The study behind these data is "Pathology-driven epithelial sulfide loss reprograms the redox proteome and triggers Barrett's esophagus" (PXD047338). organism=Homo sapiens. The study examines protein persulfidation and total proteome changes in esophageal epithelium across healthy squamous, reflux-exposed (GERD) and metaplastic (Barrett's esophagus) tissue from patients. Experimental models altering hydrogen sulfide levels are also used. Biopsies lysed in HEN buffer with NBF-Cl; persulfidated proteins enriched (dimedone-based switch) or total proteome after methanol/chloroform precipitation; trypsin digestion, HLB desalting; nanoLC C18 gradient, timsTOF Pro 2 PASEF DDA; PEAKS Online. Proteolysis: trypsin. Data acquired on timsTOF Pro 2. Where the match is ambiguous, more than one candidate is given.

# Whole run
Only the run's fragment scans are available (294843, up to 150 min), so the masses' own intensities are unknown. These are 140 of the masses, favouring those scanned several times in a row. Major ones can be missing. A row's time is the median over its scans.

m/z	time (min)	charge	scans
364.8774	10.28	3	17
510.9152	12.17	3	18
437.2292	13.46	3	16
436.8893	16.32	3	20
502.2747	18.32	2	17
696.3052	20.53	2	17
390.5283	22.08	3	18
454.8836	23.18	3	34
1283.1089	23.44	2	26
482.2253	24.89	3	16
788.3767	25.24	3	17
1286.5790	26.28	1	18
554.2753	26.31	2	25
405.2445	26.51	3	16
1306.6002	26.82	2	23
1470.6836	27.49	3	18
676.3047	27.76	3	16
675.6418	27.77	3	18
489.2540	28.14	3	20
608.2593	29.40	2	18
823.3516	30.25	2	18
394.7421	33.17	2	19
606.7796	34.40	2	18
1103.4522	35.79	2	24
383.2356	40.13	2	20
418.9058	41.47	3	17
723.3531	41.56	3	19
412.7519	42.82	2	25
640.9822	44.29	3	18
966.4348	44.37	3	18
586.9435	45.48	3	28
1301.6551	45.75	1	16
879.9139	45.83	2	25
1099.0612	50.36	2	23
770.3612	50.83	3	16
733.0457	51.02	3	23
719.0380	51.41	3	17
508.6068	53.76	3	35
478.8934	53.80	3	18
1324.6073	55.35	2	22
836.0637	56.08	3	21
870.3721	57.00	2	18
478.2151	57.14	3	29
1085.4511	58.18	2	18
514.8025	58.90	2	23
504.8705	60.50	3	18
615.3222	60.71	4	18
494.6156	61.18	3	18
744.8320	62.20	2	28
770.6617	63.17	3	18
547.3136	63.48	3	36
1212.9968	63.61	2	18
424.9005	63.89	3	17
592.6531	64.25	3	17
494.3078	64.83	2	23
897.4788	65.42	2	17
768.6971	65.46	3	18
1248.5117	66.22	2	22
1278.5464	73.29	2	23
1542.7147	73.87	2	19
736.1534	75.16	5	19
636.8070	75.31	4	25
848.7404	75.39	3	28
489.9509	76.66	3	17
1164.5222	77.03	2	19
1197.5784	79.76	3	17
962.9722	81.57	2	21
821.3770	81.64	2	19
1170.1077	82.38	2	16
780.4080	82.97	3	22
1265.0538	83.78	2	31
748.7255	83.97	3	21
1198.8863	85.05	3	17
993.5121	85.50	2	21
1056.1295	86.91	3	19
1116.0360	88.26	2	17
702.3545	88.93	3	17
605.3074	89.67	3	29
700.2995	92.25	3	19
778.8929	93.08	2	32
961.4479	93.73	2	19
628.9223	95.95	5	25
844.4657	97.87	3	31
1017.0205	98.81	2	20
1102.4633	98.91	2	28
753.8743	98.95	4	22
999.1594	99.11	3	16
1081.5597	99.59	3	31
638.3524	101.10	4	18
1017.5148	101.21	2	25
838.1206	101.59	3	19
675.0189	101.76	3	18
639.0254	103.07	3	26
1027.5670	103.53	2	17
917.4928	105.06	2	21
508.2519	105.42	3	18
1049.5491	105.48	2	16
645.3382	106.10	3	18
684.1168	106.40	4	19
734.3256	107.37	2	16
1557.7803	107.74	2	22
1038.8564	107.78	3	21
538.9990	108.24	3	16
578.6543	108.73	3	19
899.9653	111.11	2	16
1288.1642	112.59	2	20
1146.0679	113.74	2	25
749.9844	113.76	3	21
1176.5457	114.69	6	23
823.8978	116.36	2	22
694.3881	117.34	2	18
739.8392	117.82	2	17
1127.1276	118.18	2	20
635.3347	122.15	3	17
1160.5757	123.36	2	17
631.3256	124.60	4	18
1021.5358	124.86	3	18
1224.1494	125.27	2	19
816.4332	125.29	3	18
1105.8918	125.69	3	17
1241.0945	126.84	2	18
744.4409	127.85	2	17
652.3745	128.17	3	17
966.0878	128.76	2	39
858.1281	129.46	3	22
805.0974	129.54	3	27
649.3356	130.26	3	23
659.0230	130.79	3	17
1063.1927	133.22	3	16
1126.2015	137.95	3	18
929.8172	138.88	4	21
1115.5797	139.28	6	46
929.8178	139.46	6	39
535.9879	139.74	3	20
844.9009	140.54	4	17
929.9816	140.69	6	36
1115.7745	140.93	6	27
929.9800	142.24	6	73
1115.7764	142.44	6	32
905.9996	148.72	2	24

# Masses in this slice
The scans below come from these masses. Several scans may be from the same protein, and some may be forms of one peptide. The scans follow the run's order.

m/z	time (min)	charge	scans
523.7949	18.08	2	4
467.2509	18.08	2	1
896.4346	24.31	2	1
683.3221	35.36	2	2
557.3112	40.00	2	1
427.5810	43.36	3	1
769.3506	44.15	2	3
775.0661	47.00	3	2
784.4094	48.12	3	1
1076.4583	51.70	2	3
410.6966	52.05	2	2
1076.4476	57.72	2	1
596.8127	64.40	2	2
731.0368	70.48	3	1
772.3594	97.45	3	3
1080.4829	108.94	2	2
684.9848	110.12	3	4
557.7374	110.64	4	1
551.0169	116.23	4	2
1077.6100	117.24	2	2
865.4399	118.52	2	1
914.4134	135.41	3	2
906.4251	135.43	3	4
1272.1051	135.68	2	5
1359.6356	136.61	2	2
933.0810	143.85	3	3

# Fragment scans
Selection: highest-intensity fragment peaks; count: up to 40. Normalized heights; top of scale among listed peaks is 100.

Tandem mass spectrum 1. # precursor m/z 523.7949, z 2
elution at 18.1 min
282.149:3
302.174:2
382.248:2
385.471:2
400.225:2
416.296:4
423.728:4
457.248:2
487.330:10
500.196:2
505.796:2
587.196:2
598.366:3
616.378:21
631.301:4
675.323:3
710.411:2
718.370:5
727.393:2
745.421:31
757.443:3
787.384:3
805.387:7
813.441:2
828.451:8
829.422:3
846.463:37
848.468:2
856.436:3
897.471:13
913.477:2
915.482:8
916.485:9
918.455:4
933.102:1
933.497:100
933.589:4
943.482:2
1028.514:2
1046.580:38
Fragment assignments: 302.174 b(3) | 416.296 y(3) | 487.330 y(4) | 598.366 y(5)-H2O | 616.378 y(5) | 631.301 b(6) | 745.421 y(6) | 828.451 y(7)-H2O | 846.463 y(7) | 915.482 y(8)-H2O | 916.485 y(8)-NH3 | 933.497 y(8) | 1046.580 prec
Best match: ISTEEAIRK (near certain, 99%)
Protein: Desmoplakin (DSP, P15924)

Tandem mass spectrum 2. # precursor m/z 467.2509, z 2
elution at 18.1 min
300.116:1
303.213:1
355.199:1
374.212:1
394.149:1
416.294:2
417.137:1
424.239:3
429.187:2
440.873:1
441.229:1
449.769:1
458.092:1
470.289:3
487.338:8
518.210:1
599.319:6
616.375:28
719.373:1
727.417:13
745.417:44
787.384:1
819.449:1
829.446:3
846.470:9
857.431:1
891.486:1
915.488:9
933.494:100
Against scan 1, the neutral mass is about 113.09 Da lighter. Shared peaks include that scan's y(3), y(4), y(5), y(6) and y(7). Moved by the same mass: that scan's b(6) to 518.210 (b(5) here).
Fragment assignments: 300.116 b(3)-H2O | 303.213 y(2) | 416.294 y(3) | 487.338 y(4) | 518.210 b(5) | 616.375 y(5) | 727.417 y(6)-H2O | 745.417 y(6) | 787.384 b(7) | 829.446 y(7)-NH3 | 846.470 y(7) | 933.494 prec
Best match: STEEAIRK (near certain, 99%)
Protein: Desmoplakin (DSP, P15924)

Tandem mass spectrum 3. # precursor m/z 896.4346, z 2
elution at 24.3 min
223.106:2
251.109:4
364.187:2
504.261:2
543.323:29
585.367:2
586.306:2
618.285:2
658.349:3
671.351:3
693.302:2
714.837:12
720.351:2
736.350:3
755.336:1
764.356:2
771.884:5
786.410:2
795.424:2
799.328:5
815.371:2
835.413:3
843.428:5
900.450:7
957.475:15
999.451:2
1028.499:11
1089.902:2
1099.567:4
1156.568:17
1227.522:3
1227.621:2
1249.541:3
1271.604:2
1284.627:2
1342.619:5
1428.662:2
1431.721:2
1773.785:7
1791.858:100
Fragment assignments: 223.106 a(2) | 364.187 b(3) | 543.323 y(5) | 618.285 b(7)-H2O | 658.349 y(6) | 714.837 y(18)²⁺ | 764.356 b(9) | 786.410 y(8) | 843.428 y(9) | 900.450 y(10) | 957.475 y(11) | 1028.499 y(12) | 1156.568 y(14) | 1227.621 y(15) | 1249.541 b(16) | 1284.627 y(16) | 1428.662 y(18) | 1791.858 prec
Best match: SYLSGGAGAAGGGGADPGNKK (near certain, 99%)
Protein: Transcriptional repressor protein YY1 (YY1, P25490)

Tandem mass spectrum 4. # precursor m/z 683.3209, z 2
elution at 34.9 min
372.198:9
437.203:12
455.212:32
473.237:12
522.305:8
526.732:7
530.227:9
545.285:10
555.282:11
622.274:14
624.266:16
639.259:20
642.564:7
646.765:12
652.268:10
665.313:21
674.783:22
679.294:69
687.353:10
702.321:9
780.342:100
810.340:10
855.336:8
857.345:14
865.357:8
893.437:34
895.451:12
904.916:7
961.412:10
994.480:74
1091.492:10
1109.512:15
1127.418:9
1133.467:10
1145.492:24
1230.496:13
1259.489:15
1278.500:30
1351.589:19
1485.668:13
Fragment assignments: 455.212 b(4)-H2O | 545.285 y(11)-H2O²⁺ | 622.274 y(6) | 679.294 y(7) | 687.353 b(6) | 780.342 y(8) | 893.437 y(9) | 994.480 y(10)
Best match: EEITITGSDGSTR (very likely, 90%)
Protein: Desmoplakin (DSP, P15924)

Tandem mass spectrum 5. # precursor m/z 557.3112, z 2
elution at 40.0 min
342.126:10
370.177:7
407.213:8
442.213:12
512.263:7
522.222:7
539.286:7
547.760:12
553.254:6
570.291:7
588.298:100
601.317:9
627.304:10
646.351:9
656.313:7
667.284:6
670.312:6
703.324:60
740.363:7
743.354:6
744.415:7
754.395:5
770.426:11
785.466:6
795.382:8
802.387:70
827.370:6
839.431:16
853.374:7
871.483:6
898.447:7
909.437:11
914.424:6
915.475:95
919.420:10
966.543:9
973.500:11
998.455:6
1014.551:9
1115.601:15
Fragment assignments: 342.126 int(DPE) | 570.291 y(5)-H2O | 588.298 y(5) | 703.324 y(6) | 802.387 y(7) | 898.447 y(8)-NH3 | 915.475 y(8) | 1014.551 y(9)
Best match: VVIVDPETNK (near certain, 99%)
Protein: Desmoplakin (DSP, P15924)

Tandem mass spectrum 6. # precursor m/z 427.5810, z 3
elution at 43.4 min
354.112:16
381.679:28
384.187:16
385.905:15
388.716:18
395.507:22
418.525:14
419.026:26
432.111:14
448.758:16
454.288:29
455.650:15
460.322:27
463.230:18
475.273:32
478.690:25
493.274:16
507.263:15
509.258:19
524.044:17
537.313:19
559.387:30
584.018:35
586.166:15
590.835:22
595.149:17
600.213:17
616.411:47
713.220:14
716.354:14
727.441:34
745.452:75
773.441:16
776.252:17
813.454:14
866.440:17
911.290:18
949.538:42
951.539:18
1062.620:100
Fragment assignments: 460.322 y(4) | 475.273 y(9)²⁺ | 559.387 y(5) | 616.411 y(6) | 727.441 y(7)-H2O | 745.452 y(7) | 949.538 y(9) | 1062.620 y(10)
Best match: AFIGFEGVKGKK (near certain, 99%)
Protein: Desmoplakin (DSP, P15924)

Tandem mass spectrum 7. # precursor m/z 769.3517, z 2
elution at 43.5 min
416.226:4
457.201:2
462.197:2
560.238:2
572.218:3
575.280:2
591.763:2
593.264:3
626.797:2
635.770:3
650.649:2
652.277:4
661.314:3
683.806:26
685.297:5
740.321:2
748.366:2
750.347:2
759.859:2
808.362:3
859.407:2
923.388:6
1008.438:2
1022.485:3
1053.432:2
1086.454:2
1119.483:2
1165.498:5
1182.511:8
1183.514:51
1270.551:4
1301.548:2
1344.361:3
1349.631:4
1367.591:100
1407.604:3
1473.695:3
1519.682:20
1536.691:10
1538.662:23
Fragment assignments: 416.226 y(4) | 462.197 y(9)²⁺ | 560.238 int(PSPYN[Deamidated]) | 635.770 y(12)²⁺ | 808.362 y(8) | 923.388 y(9) | 1086.454 y(10) | 1165.498 y(11)-H2O | 1183.514 y(11) | 1270.551 y(12) | 1367.591 y(13)
Best match: GLPSPYN[Deamidated]M[Oxidation]SSAPGSR (very likely, 95%)
Protein: Desmoplakin (DSP, P15924)

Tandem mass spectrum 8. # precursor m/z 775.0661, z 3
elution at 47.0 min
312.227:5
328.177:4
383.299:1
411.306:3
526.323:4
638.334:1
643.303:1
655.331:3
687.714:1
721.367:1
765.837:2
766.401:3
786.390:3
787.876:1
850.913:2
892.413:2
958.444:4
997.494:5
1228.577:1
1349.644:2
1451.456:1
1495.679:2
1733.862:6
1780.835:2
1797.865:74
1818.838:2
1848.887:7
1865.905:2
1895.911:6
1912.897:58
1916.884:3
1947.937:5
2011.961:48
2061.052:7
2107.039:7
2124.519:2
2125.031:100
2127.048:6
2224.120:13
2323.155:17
Relative to scan 5, the neutral mass is about 1209.57 Da heavier. Shifted by that mass: that scan's y(5) to 1797.865 (y(15) here), y(6) to 1912.897 (y(16) here), y(7) to 2011.961 (y(17) here), y(8) to 2125.031 (y(18) here), y(9) to 2224.120 (y(19) here).
Fragment assignments: 312.227 b(3) | 526.323 b(5) | 766.401 y(6) | 786.390 y(13)²⁺ | 850.913 y(14)²⁺ | 1228.577 y(10) | 1733.862 y(15)-CH4SO | 1780.835 y(15)-NH3 | 1797.865 y(15) | 1848.887 y(16)-CH4SO | 1912.897 y(16) | 2011.961 y(17) | 2061.052 y(18)-CH4SO | 2107.039 y(18)-H2O | 2125.031 y(18) | 2224.120 y(19)
Best match: VVIVDPETNKEM[Oxidation]SVQEAYKK (very likely, 90%)
Protein: Desmoplakin (DSP, P15924)

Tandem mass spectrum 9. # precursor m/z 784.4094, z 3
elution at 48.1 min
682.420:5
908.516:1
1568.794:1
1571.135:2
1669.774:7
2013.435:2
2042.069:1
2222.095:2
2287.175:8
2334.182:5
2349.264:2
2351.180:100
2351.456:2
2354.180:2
Fragment assignments: 682.420 b(6) | 908.516 b(8) | 1669.774 y(14) | 2351.180 prec
Best match: RVVIVDPETNKEM[Oxidation]SVQEAYK (toss-up, 60%)
Protein: Desmoplakin (DSP, P15924), if the peptide is right

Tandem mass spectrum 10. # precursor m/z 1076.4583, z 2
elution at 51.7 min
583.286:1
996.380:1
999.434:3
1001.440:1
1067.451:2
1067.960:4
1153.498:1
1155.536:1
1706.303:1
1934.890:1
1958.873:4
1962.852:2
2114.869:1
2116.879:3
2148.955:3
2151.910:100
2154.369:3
Fragment assignments: 583.286 y(5) | 999.434 y(9) | 1067.451 prec-H2O²⁺ | 1067.960 prec-NH3²⁺ | 1153.498 b(13) | 1155.536 y(11) | 1962.852 y(20)-H2O | 2151.910 prec
Best match: NGVGTSSSM[Dioxidation]GSGVSDDVFSSSR (long shot, 35%)
Protein: Desmoplakin (DSP, P15924), if the peptide is right

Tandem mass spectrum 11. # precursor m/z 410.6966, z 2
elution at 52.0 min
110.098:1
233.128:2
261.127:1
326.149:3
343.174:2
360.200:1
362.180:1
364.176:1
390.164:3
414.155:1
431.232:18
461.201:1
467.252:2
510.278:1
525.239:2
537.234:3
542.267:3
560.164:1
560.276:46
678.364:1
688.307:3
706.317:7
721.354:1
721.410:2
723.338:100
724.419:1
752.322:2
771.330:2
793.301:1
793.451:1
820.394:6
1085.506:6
Fragment assignments: 233.128 a(2) | 261.127 b(2) | 343.174 y(3)-NH3 | 360.200 y(3) | 362.180 y(6)²⁺ | 390.164 b(3) | 431.232 y(4) | 461.201 b(4) | 542.267 y(5)-H2O | 560.276 y(5) | 706.317 y(6)-NH3 | 723.338 y(6) | 820.394 prec
Best match: PYEAGQR (very likely, 95%)
Protein: Desmoplakin (DSP, P15924)

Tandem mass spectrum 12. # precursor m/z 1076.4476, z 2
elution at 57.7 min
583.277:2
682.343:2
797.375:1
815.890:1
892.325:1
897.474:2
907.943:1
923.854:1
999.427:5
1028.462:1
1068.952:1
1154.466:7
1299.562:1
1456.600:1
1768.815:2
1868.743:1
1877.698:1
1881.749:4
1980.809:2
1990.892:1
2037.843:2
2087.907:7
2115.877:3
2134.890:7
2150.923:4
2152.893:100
Fragment assignments: 583.277 y(5) | 682.343 y(6) | 797.375 y(7) | 892.325 b(10)-H2O | 999.427 y(9) | 1299.562 y(13) | 1881.749 y(19) | 1980.809 y(20) | 2037.843 y(21)
Best match: NGVGTSSSM[Dioxidation]GSGVSDDVFSSSR (long shot, 35%)
Protein: Desmoplakin (DSP, P15924), if the peptide is right

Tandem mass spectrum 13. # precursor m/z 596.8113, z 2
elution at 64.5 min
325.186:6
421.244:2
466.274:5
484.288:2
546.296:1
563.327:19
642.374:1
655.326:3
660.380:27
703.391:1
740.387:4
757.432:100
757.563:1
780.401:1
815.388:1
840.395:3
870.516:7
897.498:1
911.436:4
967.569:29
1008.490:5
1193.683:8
Fragment assignments: 655.326 y(5) | 840.395 y(7) | 911.436 y(8) | 1008.490 y(9)
Best match: IAPANADFAFR (very likely, 90%)
Protein: Kallistatin (SERPINA4, P29622)

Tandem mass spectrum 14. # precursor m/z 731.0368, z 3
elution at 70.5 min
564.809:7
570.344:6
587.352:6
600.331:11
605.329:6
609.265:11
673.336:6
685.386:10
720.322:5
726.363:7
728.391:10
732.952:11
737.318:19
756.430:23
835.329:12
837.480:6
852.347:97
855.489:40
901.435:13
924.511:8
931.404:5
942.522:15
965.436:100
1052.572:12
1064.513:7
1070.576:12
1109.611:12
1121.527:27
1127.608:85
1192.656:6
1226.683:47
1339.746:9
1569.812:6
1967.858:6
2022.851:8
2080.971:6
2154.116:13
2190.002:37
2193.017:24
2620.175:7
Fragment assignments: 605.329 b(12)-NH3²⁺ | 609.265 y(5) | 685.386 b(6) | 737.318 y(6) | 756.430 b(7) | 835.329 y(7)-NH3 | 837.480 b(8)-H2O | 852.347 y(7) | 855.489 b(8) | 901.435 y(8)-CH4SO | 924.511 b(9)-H2O | 942.522 b(9) | 965.436 y(8) | 1052.572 b(10)-H2O | 1064.513 y(9) | 1070.576 b(10) | 1109.611 b(11)-H2O | 1121.527 y(10) | 1127.608 b(11) | 1226.683 b(12) | 1339.746 b(13)
Best match: KLSLQDAVSQGVIDQDM[Oxidation]ATR (near certain, 99%)
Protein: Desmoplakin (DSP, P15924)

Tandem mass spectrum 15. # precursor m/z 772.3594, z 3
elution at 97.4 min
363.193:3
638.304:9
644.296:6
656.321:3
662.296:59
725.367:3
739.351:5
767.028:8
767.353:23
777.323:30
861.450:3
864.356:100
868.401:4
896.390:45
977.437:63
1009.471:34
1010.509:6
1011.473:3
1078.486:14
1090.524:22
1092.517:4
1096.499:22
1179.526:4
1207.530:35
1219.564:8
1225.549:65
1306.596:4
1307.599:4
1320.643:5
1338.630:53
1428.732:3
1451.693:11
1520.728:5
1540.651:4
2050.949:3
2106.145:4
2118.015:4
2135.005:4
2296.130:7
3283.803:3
Fragment assignments: 638.304 b(5) | 644.296 y(6)-H2O | 662.296 y(6) | 739.351 a(6) | 767.353 b(6) | 777.323 y(7) | 864.356 y(8) | 896.390 b(7) | 977.437 y(9) | 1009.471 b(8) | 1078.486 b(9)-H2O | 1090.524 y(10) | 1096.499 b(9) | 1207.530 b(10)-H2O | 1219.564 y(11) | 1225.549 b(10) | 1306.596 y(12) | 1307.599 y(12)+i | 1338.630 b(11) | 1520.728 b(13)-H2O
Best match: RGYFNEELSEILSDPSDDTK (near certain, 99%)
Protein: Desmoplakin (DSP, P15924)

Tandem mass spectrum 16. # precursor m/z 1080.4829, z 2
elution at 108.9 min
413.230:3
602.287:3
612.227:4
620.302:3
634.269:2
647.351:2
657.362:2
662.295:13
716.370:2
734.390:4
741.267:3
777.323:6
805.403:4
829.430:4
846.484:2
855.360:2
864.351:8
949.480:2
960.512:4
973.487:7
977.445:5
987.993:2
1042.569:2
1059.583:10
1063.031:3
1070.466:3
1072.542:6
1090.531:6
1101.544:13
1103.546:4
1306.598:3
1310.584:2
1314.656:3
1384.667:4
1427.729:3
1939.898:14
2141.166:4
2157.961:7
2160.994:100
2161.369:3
Against scan 15, this peptide measures about 155.11 Da lighter. Recurring here: that scan's y(6), y(7), y(8), y(9), y(10) and y(12).
Fragment assignments: 612.227 b(5) | 662.295 y(6) | 741.267 b(6) | 777.323 y(7) | 864.351 y(8) | 977.445 y(9) | 1090.531 y(10) | 1306.598 y(12) | 1939.898 y(17)
Best match: GYFN[Deamidated]EELSEILSDPSDDTK (very likely, 90%)
Protein: Desmoplakin (DSP, P15924)

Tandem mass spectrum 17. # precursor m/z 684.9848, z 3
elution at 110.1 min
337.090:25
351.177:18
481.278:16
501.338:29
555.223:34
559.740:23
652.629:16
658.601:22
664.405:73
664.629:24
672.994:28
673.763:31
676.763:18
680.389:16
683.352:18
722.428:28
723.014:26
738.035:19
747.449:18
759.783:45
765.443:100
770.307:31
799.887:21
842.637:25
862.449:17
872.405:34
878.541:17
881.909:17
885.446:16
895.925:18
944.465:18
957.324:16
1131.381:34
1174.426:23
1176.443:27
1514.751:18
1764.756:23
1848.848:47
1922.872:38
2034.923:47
Fragment assignments: 501.338 y(4) | 664.405 y(5) | 747.449 y(6)-H2O | 765.443 y(6) | 878.541 y(7) | 1848.848 y(15)
Best match: GFFDPNTEENLTYLQLK plus an aluminium ion in place of three protons (+23.958 Da), site not determined (toss-up, 40%)
Protein: Desmoplakin (DSP, P15924), if the peptide is right

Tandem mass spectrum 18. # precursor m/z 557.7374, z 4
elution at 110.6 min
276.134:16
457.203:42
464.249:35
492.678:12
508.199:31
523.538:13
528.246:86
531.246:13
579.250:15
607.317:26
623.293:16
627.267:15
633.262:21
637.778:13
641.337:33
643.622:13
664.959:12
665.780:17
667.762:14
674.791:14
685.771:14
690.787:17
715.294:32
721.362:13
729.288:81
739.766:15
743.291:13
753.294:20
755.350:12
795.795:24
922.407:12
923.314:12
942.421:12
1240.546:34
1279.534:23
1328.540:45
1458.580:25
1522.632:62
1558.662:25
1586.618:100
Fragment assignments: 528.246 b(7) | 1458.580 y(12)
Best match: AGGGIGDEIEDPAGDPYEM[Oxidation]YR (toss-up, 50%)
Protein: Ryanodine receptor 3 (RYR3, Q15413), if the peptide is right

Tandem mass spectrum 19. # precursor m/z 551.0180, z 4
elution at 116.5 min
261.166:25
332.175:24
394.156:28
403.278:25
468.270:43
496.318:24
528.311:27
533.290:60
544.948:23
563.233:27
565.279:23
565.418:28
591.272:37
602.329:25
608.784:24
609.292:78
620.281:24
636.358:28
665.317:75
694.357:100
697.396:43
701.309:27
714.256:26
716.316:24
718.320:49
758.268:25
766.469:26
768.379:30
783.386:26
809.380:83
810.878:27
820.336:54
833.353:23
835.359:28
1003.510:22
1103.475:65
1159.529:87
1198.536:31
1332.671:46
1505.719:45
Fragment assignments: 468.270 y(4) | 665.317 b(5) | 694.357 y(6) | 833.353 y(7) | 1159.529 y(11)
Best match: FLEFQYLTGGLVDPEVHGR, carrying an aluminium ion in place of three protons (+23.958 Da) at an undetermined site (toss-up, 40%)
Protein: Desmoplakin (DSP, P15924), if the peptide is right

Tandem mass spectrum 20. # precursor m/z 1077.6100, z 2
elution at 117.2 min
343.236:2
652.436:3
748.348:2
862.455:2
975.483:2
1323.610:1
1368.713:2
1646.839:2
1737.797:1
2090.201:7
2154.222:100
Fragment assignments: 343.236 y(3) | 652.436 y(6) | 975.483 b(8) | 2154.222 prec
Best match: TKVM[Oxidation]QEEIFGPILPIVPVK (toss-up, 60%)
Protein: Aldehyde dehydrogenase family 3 member A2 (ALDH3A2, P51648), if the peptide is right

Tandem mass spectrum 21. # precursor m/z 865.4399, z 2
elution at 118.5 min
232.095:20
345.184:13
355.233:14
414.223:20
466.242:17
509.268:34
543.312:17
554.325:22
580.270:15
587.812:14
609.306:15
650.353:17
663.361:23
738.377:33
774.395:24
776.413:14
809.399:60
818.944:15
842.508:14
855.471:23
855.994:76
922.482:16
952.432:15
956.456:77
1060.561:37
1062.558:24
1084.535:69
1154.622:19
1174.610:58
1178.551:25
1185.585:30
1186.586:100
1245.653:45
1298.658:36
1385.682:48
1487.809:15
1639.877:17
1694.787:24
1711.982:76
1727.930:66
Fragment assignments: 232.095 b(3) | 738.377 y(6) | 774.395 b(8) | 809.399 y(7) | 1084.535 y(9) | 1185.585 y(10) | 1298.658 y(11) | 1385.682 y(12)
Best match: SGSLSLTQFADM[Dioxidation]ISLK (very likely, 85%)
Protein: Desmoplakin (DSP, P15924)

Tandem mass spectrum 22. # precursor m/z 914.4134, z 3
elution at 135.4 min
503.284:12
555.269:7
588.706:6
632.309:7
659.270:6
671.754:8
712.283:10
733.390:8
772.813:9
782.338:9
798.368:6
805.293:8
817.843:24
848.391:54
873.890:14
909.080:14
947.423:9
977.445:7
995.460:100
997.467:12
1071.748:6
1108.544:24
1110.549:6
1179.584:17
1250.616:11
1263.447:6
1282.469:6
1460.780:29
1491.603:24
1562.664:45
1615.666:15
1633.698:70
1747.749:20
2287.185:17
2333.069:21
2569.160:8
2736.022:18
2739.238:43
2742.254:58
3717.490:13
Fragment assignments: 503.284 y(4) | 712.283 b(7) | 848.391 y(7) | 977.445 y(8)-H2O | 995.460 y(8) | 1108.544 y(9) | 1179.584 y(10) | 1250.616 y(11) | 1263.447 b(12)-H2O | 1460.780 y(13) | 1491.603 b(14) | 1562.664 b(15) | 1615.666 b(16)-H2O | 1633.698 b(16) | 2333.069 y(21)
Best match: SSSFSDTLEESSPIAAIFDTENLEK and an aluminium ion in place of three protons (+23.958 Da), position not fixed by the fragments (toss-up, 40%)
Protein: Desmoplakin (DSP, P15924), if the peptide is right

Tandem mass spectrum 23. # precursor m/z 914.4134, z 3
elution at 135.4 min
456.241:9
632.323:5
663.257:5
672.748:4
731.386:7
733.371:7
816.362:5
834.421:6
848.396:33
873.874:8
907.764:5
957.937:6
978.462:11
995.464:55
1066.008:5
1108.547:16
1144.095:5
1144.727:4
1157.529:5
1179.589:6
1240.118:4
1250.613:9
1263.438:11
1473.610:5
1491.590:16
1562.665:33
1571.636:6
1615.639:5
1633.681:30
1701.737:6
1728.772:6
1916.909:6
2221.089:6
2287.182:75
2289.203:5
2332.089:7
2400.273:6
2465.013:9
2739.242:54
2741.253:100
Fragment assignments: 632.323 y(5) | 733.371 y(6) | 848.396 y(7) | 995.464 y(8) | 1066.008 y(19)²⁺ | 1108.547 y(9) | 1179.589 y(10) | 1250.613 y(11) | 1263.438 b(12)-H2O | 1473.610 b(14)-H2O | 1491.590 b(14) | 1562.665 b(15) | 1615.639 b(16)-H2O | 1633.681 b(16) | 1728.772 b(17)-H2O
Best match: SSSFSDTLEESSPIAAIFDTENLEK plus an aluminium ion in place of three protons (+23.958 Da), site not determined (toss-up, 40%)
Protein: Desmoplakin (DSP, P15924), if the peptide is right

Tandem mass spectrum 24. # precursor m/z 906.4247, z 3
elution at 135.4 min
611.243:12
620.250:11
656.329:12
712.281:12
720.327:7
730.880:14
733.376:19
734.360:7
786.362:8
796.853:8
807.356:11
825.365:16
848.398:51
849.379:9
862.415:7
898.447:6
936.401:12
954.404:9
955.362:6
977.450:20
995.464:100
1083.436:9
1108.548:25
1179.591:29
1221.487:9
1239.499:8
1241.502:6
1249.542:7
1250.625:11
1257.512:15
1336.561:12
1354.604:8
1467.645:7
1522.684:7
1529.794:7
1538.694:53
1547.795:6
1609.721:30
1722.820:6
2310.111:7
Fragment assignments: 712.281 b(7) | 730.880 y(13)²⁺ | 733.376 y(6) | 807.356 b(8)-H2O | 825.365 b(8) | 848.398 y(7) | 936.401 b(9)-H2O | 954.404 b(9) | 977.450 y(8)-H2O | 995.464 y(8) | 1083.436 b(10) | 1108.548 y(9) | 1179.591 y(10) | 1239.499 b(12)-H2O | 1250.625 y(11) | 1257.512 b(12) | 1336.561 b(13)-H2O | 1467.645 b(14) | 1529.794 y(14)-H2O | 1538.694 b(15) | 1547.795 y(14) | 1609.721 b(16) | 1722.820 b(17)
Best match: SSSFSDTLEESSPIAAIFDTENLEK (near certain, 99%)
Protein: Desmoplakin (DSP, P15924)

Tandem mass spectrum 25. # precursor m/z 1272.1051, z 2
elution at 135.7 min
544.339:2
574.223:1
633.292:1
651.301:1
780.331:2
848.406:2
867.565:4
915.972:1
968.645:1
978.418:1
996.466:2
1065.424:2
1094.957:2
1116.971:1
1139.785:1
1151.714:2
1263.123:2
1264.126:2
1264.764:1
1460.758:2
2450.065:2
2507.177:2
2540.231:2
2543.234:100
Against scan 24, the neutral mass is about 174.06 Da lighter. Shared peaks include that scan's y(7). Shifted by that mass: that scan's b(8) to 651.301 (b(6) here), b(9) to 780.331 (b(7) here).
Fragment assignments: 633.292 b(6)-H2O | 651.301 b(6) | 780.331 b(7) | 848.406 y(7) | 978.418 b(9)-H2O | 1065.424 b(10)-H2O | 1263.123 prec-H2O²⁺ | 1460.758 y(13)
Best match: SFSDTLEESSPIAAIFDTENLEK (toss-up, 60%)
Protein: Desmoplakin (DSP, P15924), if the peptide is right

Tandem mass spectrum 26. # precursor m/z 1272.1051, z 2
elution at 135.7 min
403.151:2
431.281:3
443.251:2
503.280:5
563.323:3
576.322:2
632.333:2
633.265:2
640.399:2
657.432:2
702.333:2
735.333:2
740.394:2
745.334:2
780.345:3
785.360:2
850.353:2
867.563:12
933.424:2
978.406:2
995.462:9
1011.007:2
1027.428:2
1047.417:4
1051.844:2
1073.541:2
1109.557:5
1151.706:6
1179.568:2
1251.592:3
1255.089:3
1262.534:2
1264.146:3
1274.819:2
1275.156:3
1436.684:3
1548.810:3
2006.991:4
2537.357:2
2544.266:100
Against scan 24, the neutral mass is about 174.06 Da lighter. The peaks in common include scan 24's y(8) and y(10). Moved by the same mass: scan 24's b(9) to 780.345 (b(7) here).
Fragment assignments: 503.280 y(4) | 632.333 y(5) | 780.345 b(7) | 978.406 b(9)-H2O | 995.462 y(8) | 1179.568 y(10)
Best match: SFSDTLEESSPIAAIFDTENLEK (toss-up, 60%)
Protein: Desmoplakin (DSP, P15924), if the peptide is right

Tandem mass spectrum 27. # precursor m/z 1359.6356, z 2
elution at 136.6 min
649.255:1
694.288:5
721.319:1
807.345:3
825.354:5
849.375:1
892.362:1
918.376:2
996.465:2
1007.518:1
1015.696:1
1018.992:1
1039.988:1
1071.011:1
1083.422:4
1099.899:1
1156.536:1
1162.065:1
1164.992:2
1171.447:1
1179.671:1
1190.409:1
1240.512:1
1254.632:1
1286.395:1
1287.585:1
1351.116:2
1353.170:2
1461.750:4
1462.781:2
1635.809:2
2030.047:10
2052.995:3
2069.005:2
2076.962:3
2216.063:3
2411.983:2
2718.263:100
Fragment assignments: 807.345 b(8)-H2O | 825.354 b(8) | 849.375 y(7) | 996.465 y(8) | 1351.116 prec-NH3²⁺ | 1461.750 y(13) | 1635.809 y(15) | 2718.263 prec
Best match: SSSFSDTLEESSPIAAIFDTEN[Deamidated]LEK (toss-up, 50%)
Protein: Desmoplakin (DSP, P15924), if the peptide is right

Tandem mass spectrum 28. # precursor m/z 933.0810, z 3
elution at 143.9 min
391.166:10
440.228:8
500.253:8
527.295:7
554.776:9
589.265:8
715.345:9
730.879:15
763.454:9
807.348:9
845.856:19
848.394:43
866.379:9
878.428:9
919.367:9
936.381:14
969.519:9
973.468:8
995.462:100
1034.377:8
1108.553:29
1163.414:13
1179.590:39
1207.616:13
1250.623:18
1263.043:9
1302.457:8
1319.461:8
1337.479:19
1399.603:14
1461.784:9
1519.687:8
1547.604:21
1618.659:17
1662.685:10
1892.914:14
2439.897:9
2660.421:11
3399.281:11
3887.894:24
Fragment assignments: 391.166 b(4)-H3PO4 | 554.776 y(9)²⁺ | 730.879 y(13)²⁺ | 807.348 b(8)-H3PO4 | 848.394 y(7) | 936.381 b(9)-H3PO4 | 995.462 y(8) | 1034.377 b(9) | 1108.553 y(9) | 1163.414 b(10) | 1179.590 y(10) | 1250.623 y(11) | 1319.461 b(12)-H2O | 1337.479 b(12) | 1547.604 b(14) | 1618.659 b(15) | 1892.914 y(17)
Best match: SS[Phospho]SFSDTLEESSPIAAIFDTENLEK (long shot, 20%) or SSS[Phospho]FSDTLEESSPIAAIFDTENLEK (long shot, 20%) or S[Phospho]SSFSDTLEESSPIAAIFDTENLEK (long shot, 20%) or SSSFS[Phospho]DTLEESSPIAAIFDTENLEK (long shot, 20%)
Protein: Desmoplakin (DSP, P15924), if the peptide is right

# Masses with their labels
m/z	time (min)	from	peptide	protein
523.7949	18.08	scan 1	ISTEEAIRK	DSP
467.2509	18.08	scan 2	STEEAIRK	DSP
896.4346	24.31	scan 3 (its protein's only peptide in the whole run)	SYLSGGAGAAGGGGADPGNKK	YY1 (rests on one peptide)
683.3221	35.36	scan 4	EEITITGSDGSTR	DSP
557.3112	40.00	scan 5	VVIVDPETNK	DSP
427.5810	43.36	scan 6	AFIGFEGVKGKK	DSP
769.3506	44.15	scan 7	GLPSPYN[Deamidated]M[Oxidation]SSAPGSR	DSP
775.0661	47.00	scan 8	VVIVDPETNKEM[Oxidation]SVQEAYKK	DSP
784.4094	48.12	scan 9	RVVIVDPETNKEM[Oxidation]SVQEAYK (uncertain)	DSP, if the peptide is right
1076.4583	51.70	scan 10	NGVGTSSSM[Dioxidation]GSGVSDDVFSSSR (only a guess)	DSP, if the peptide is right
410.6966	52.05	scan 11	PYEAGQR	DSP
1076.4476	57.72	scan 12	NGVGTSSSM[Dioxidation]GSGVSDDVFSSSR (only a guess)	DSP, if the peptide is right
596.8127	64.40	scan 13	IAPANADFAFR	SERPINA4
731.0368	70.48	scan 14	KLSLQDAVSQGVIDQDM[Oxidation]ATR	DSP
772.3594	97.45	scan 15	RGYFNEELSEILSDPSDDTK	DSP
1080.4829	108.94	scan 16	GYFN[Deamidated]EELSEILSDPSDDTK	DSP
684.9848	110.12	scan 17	GFFDPNTEENLTYLQLK with an aluminium ion in place of three protons (+23.958 Da) (unlocalised) (only a guess)	DSP, if the peptide is right
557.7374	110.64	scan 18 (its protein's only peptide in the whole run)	AGGGIGDEIEDPAGDPYEM[Oxidation]YR (only a guess)	RYR3, if the peptide is right (rests on one peptide)
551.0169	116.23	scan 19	FLEFQYLTGGLVDPEVHGR and an aluminium ion in place of three protons (+23.958 Da), position not fixed by the fragments (only a guess)	DSP, if the peptide is right
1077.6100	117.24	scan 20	TKVM[Oxidation]QEEIFGPILPIVPVK (uncertain)	ALDH3A2, if the peptide is right
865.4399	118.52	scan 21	SGSLSLTQFADM[Dioxidation]ISLK	DSP
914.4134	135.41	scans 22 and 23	SSSFSDTLEESSPIAAIFDTENLEK with an aluminium ion in place of three protons (+23.958 Da) (unlocalised) (only a guess)	DSP, if the peptide is right
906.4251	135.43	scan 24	SSSFSDTLEESSPIAAIFDTENLEK	DSP
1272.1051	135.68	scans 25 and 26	SFSDTLEESSPIAAIFDTENLEK (uncertain)	DSP, if the peptide is right
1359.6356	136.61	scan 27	SSSFSDTLEESSPIAAIFDTEN[Deamidated]LEK (only a guess)	DSP, if the peptide is right
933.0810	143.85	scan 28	SS[Phospho]SFSDTLEESSPIAAIFDTENLEK (only a guess)	DSP, if the peptide is right

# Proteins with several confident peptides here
- Scans 1, 2, 4, 5, 6, 7, 8, 11, 14, 15, 16, 21 and 24: 13 peptides of Desmoplakin (DSP, P15924). These scans cover residues 2394-2413, 2466-2485, 2504-2516, 2549-2564, 2606-2630, 2668-2687, 2694-2705, 2719-2725, 2745-2753 and 2812-2826 of its 2871 residues. Scans 9, 10, 12, 17, 19, 22, 23, 25, 26, 27 and 28 may belong here too.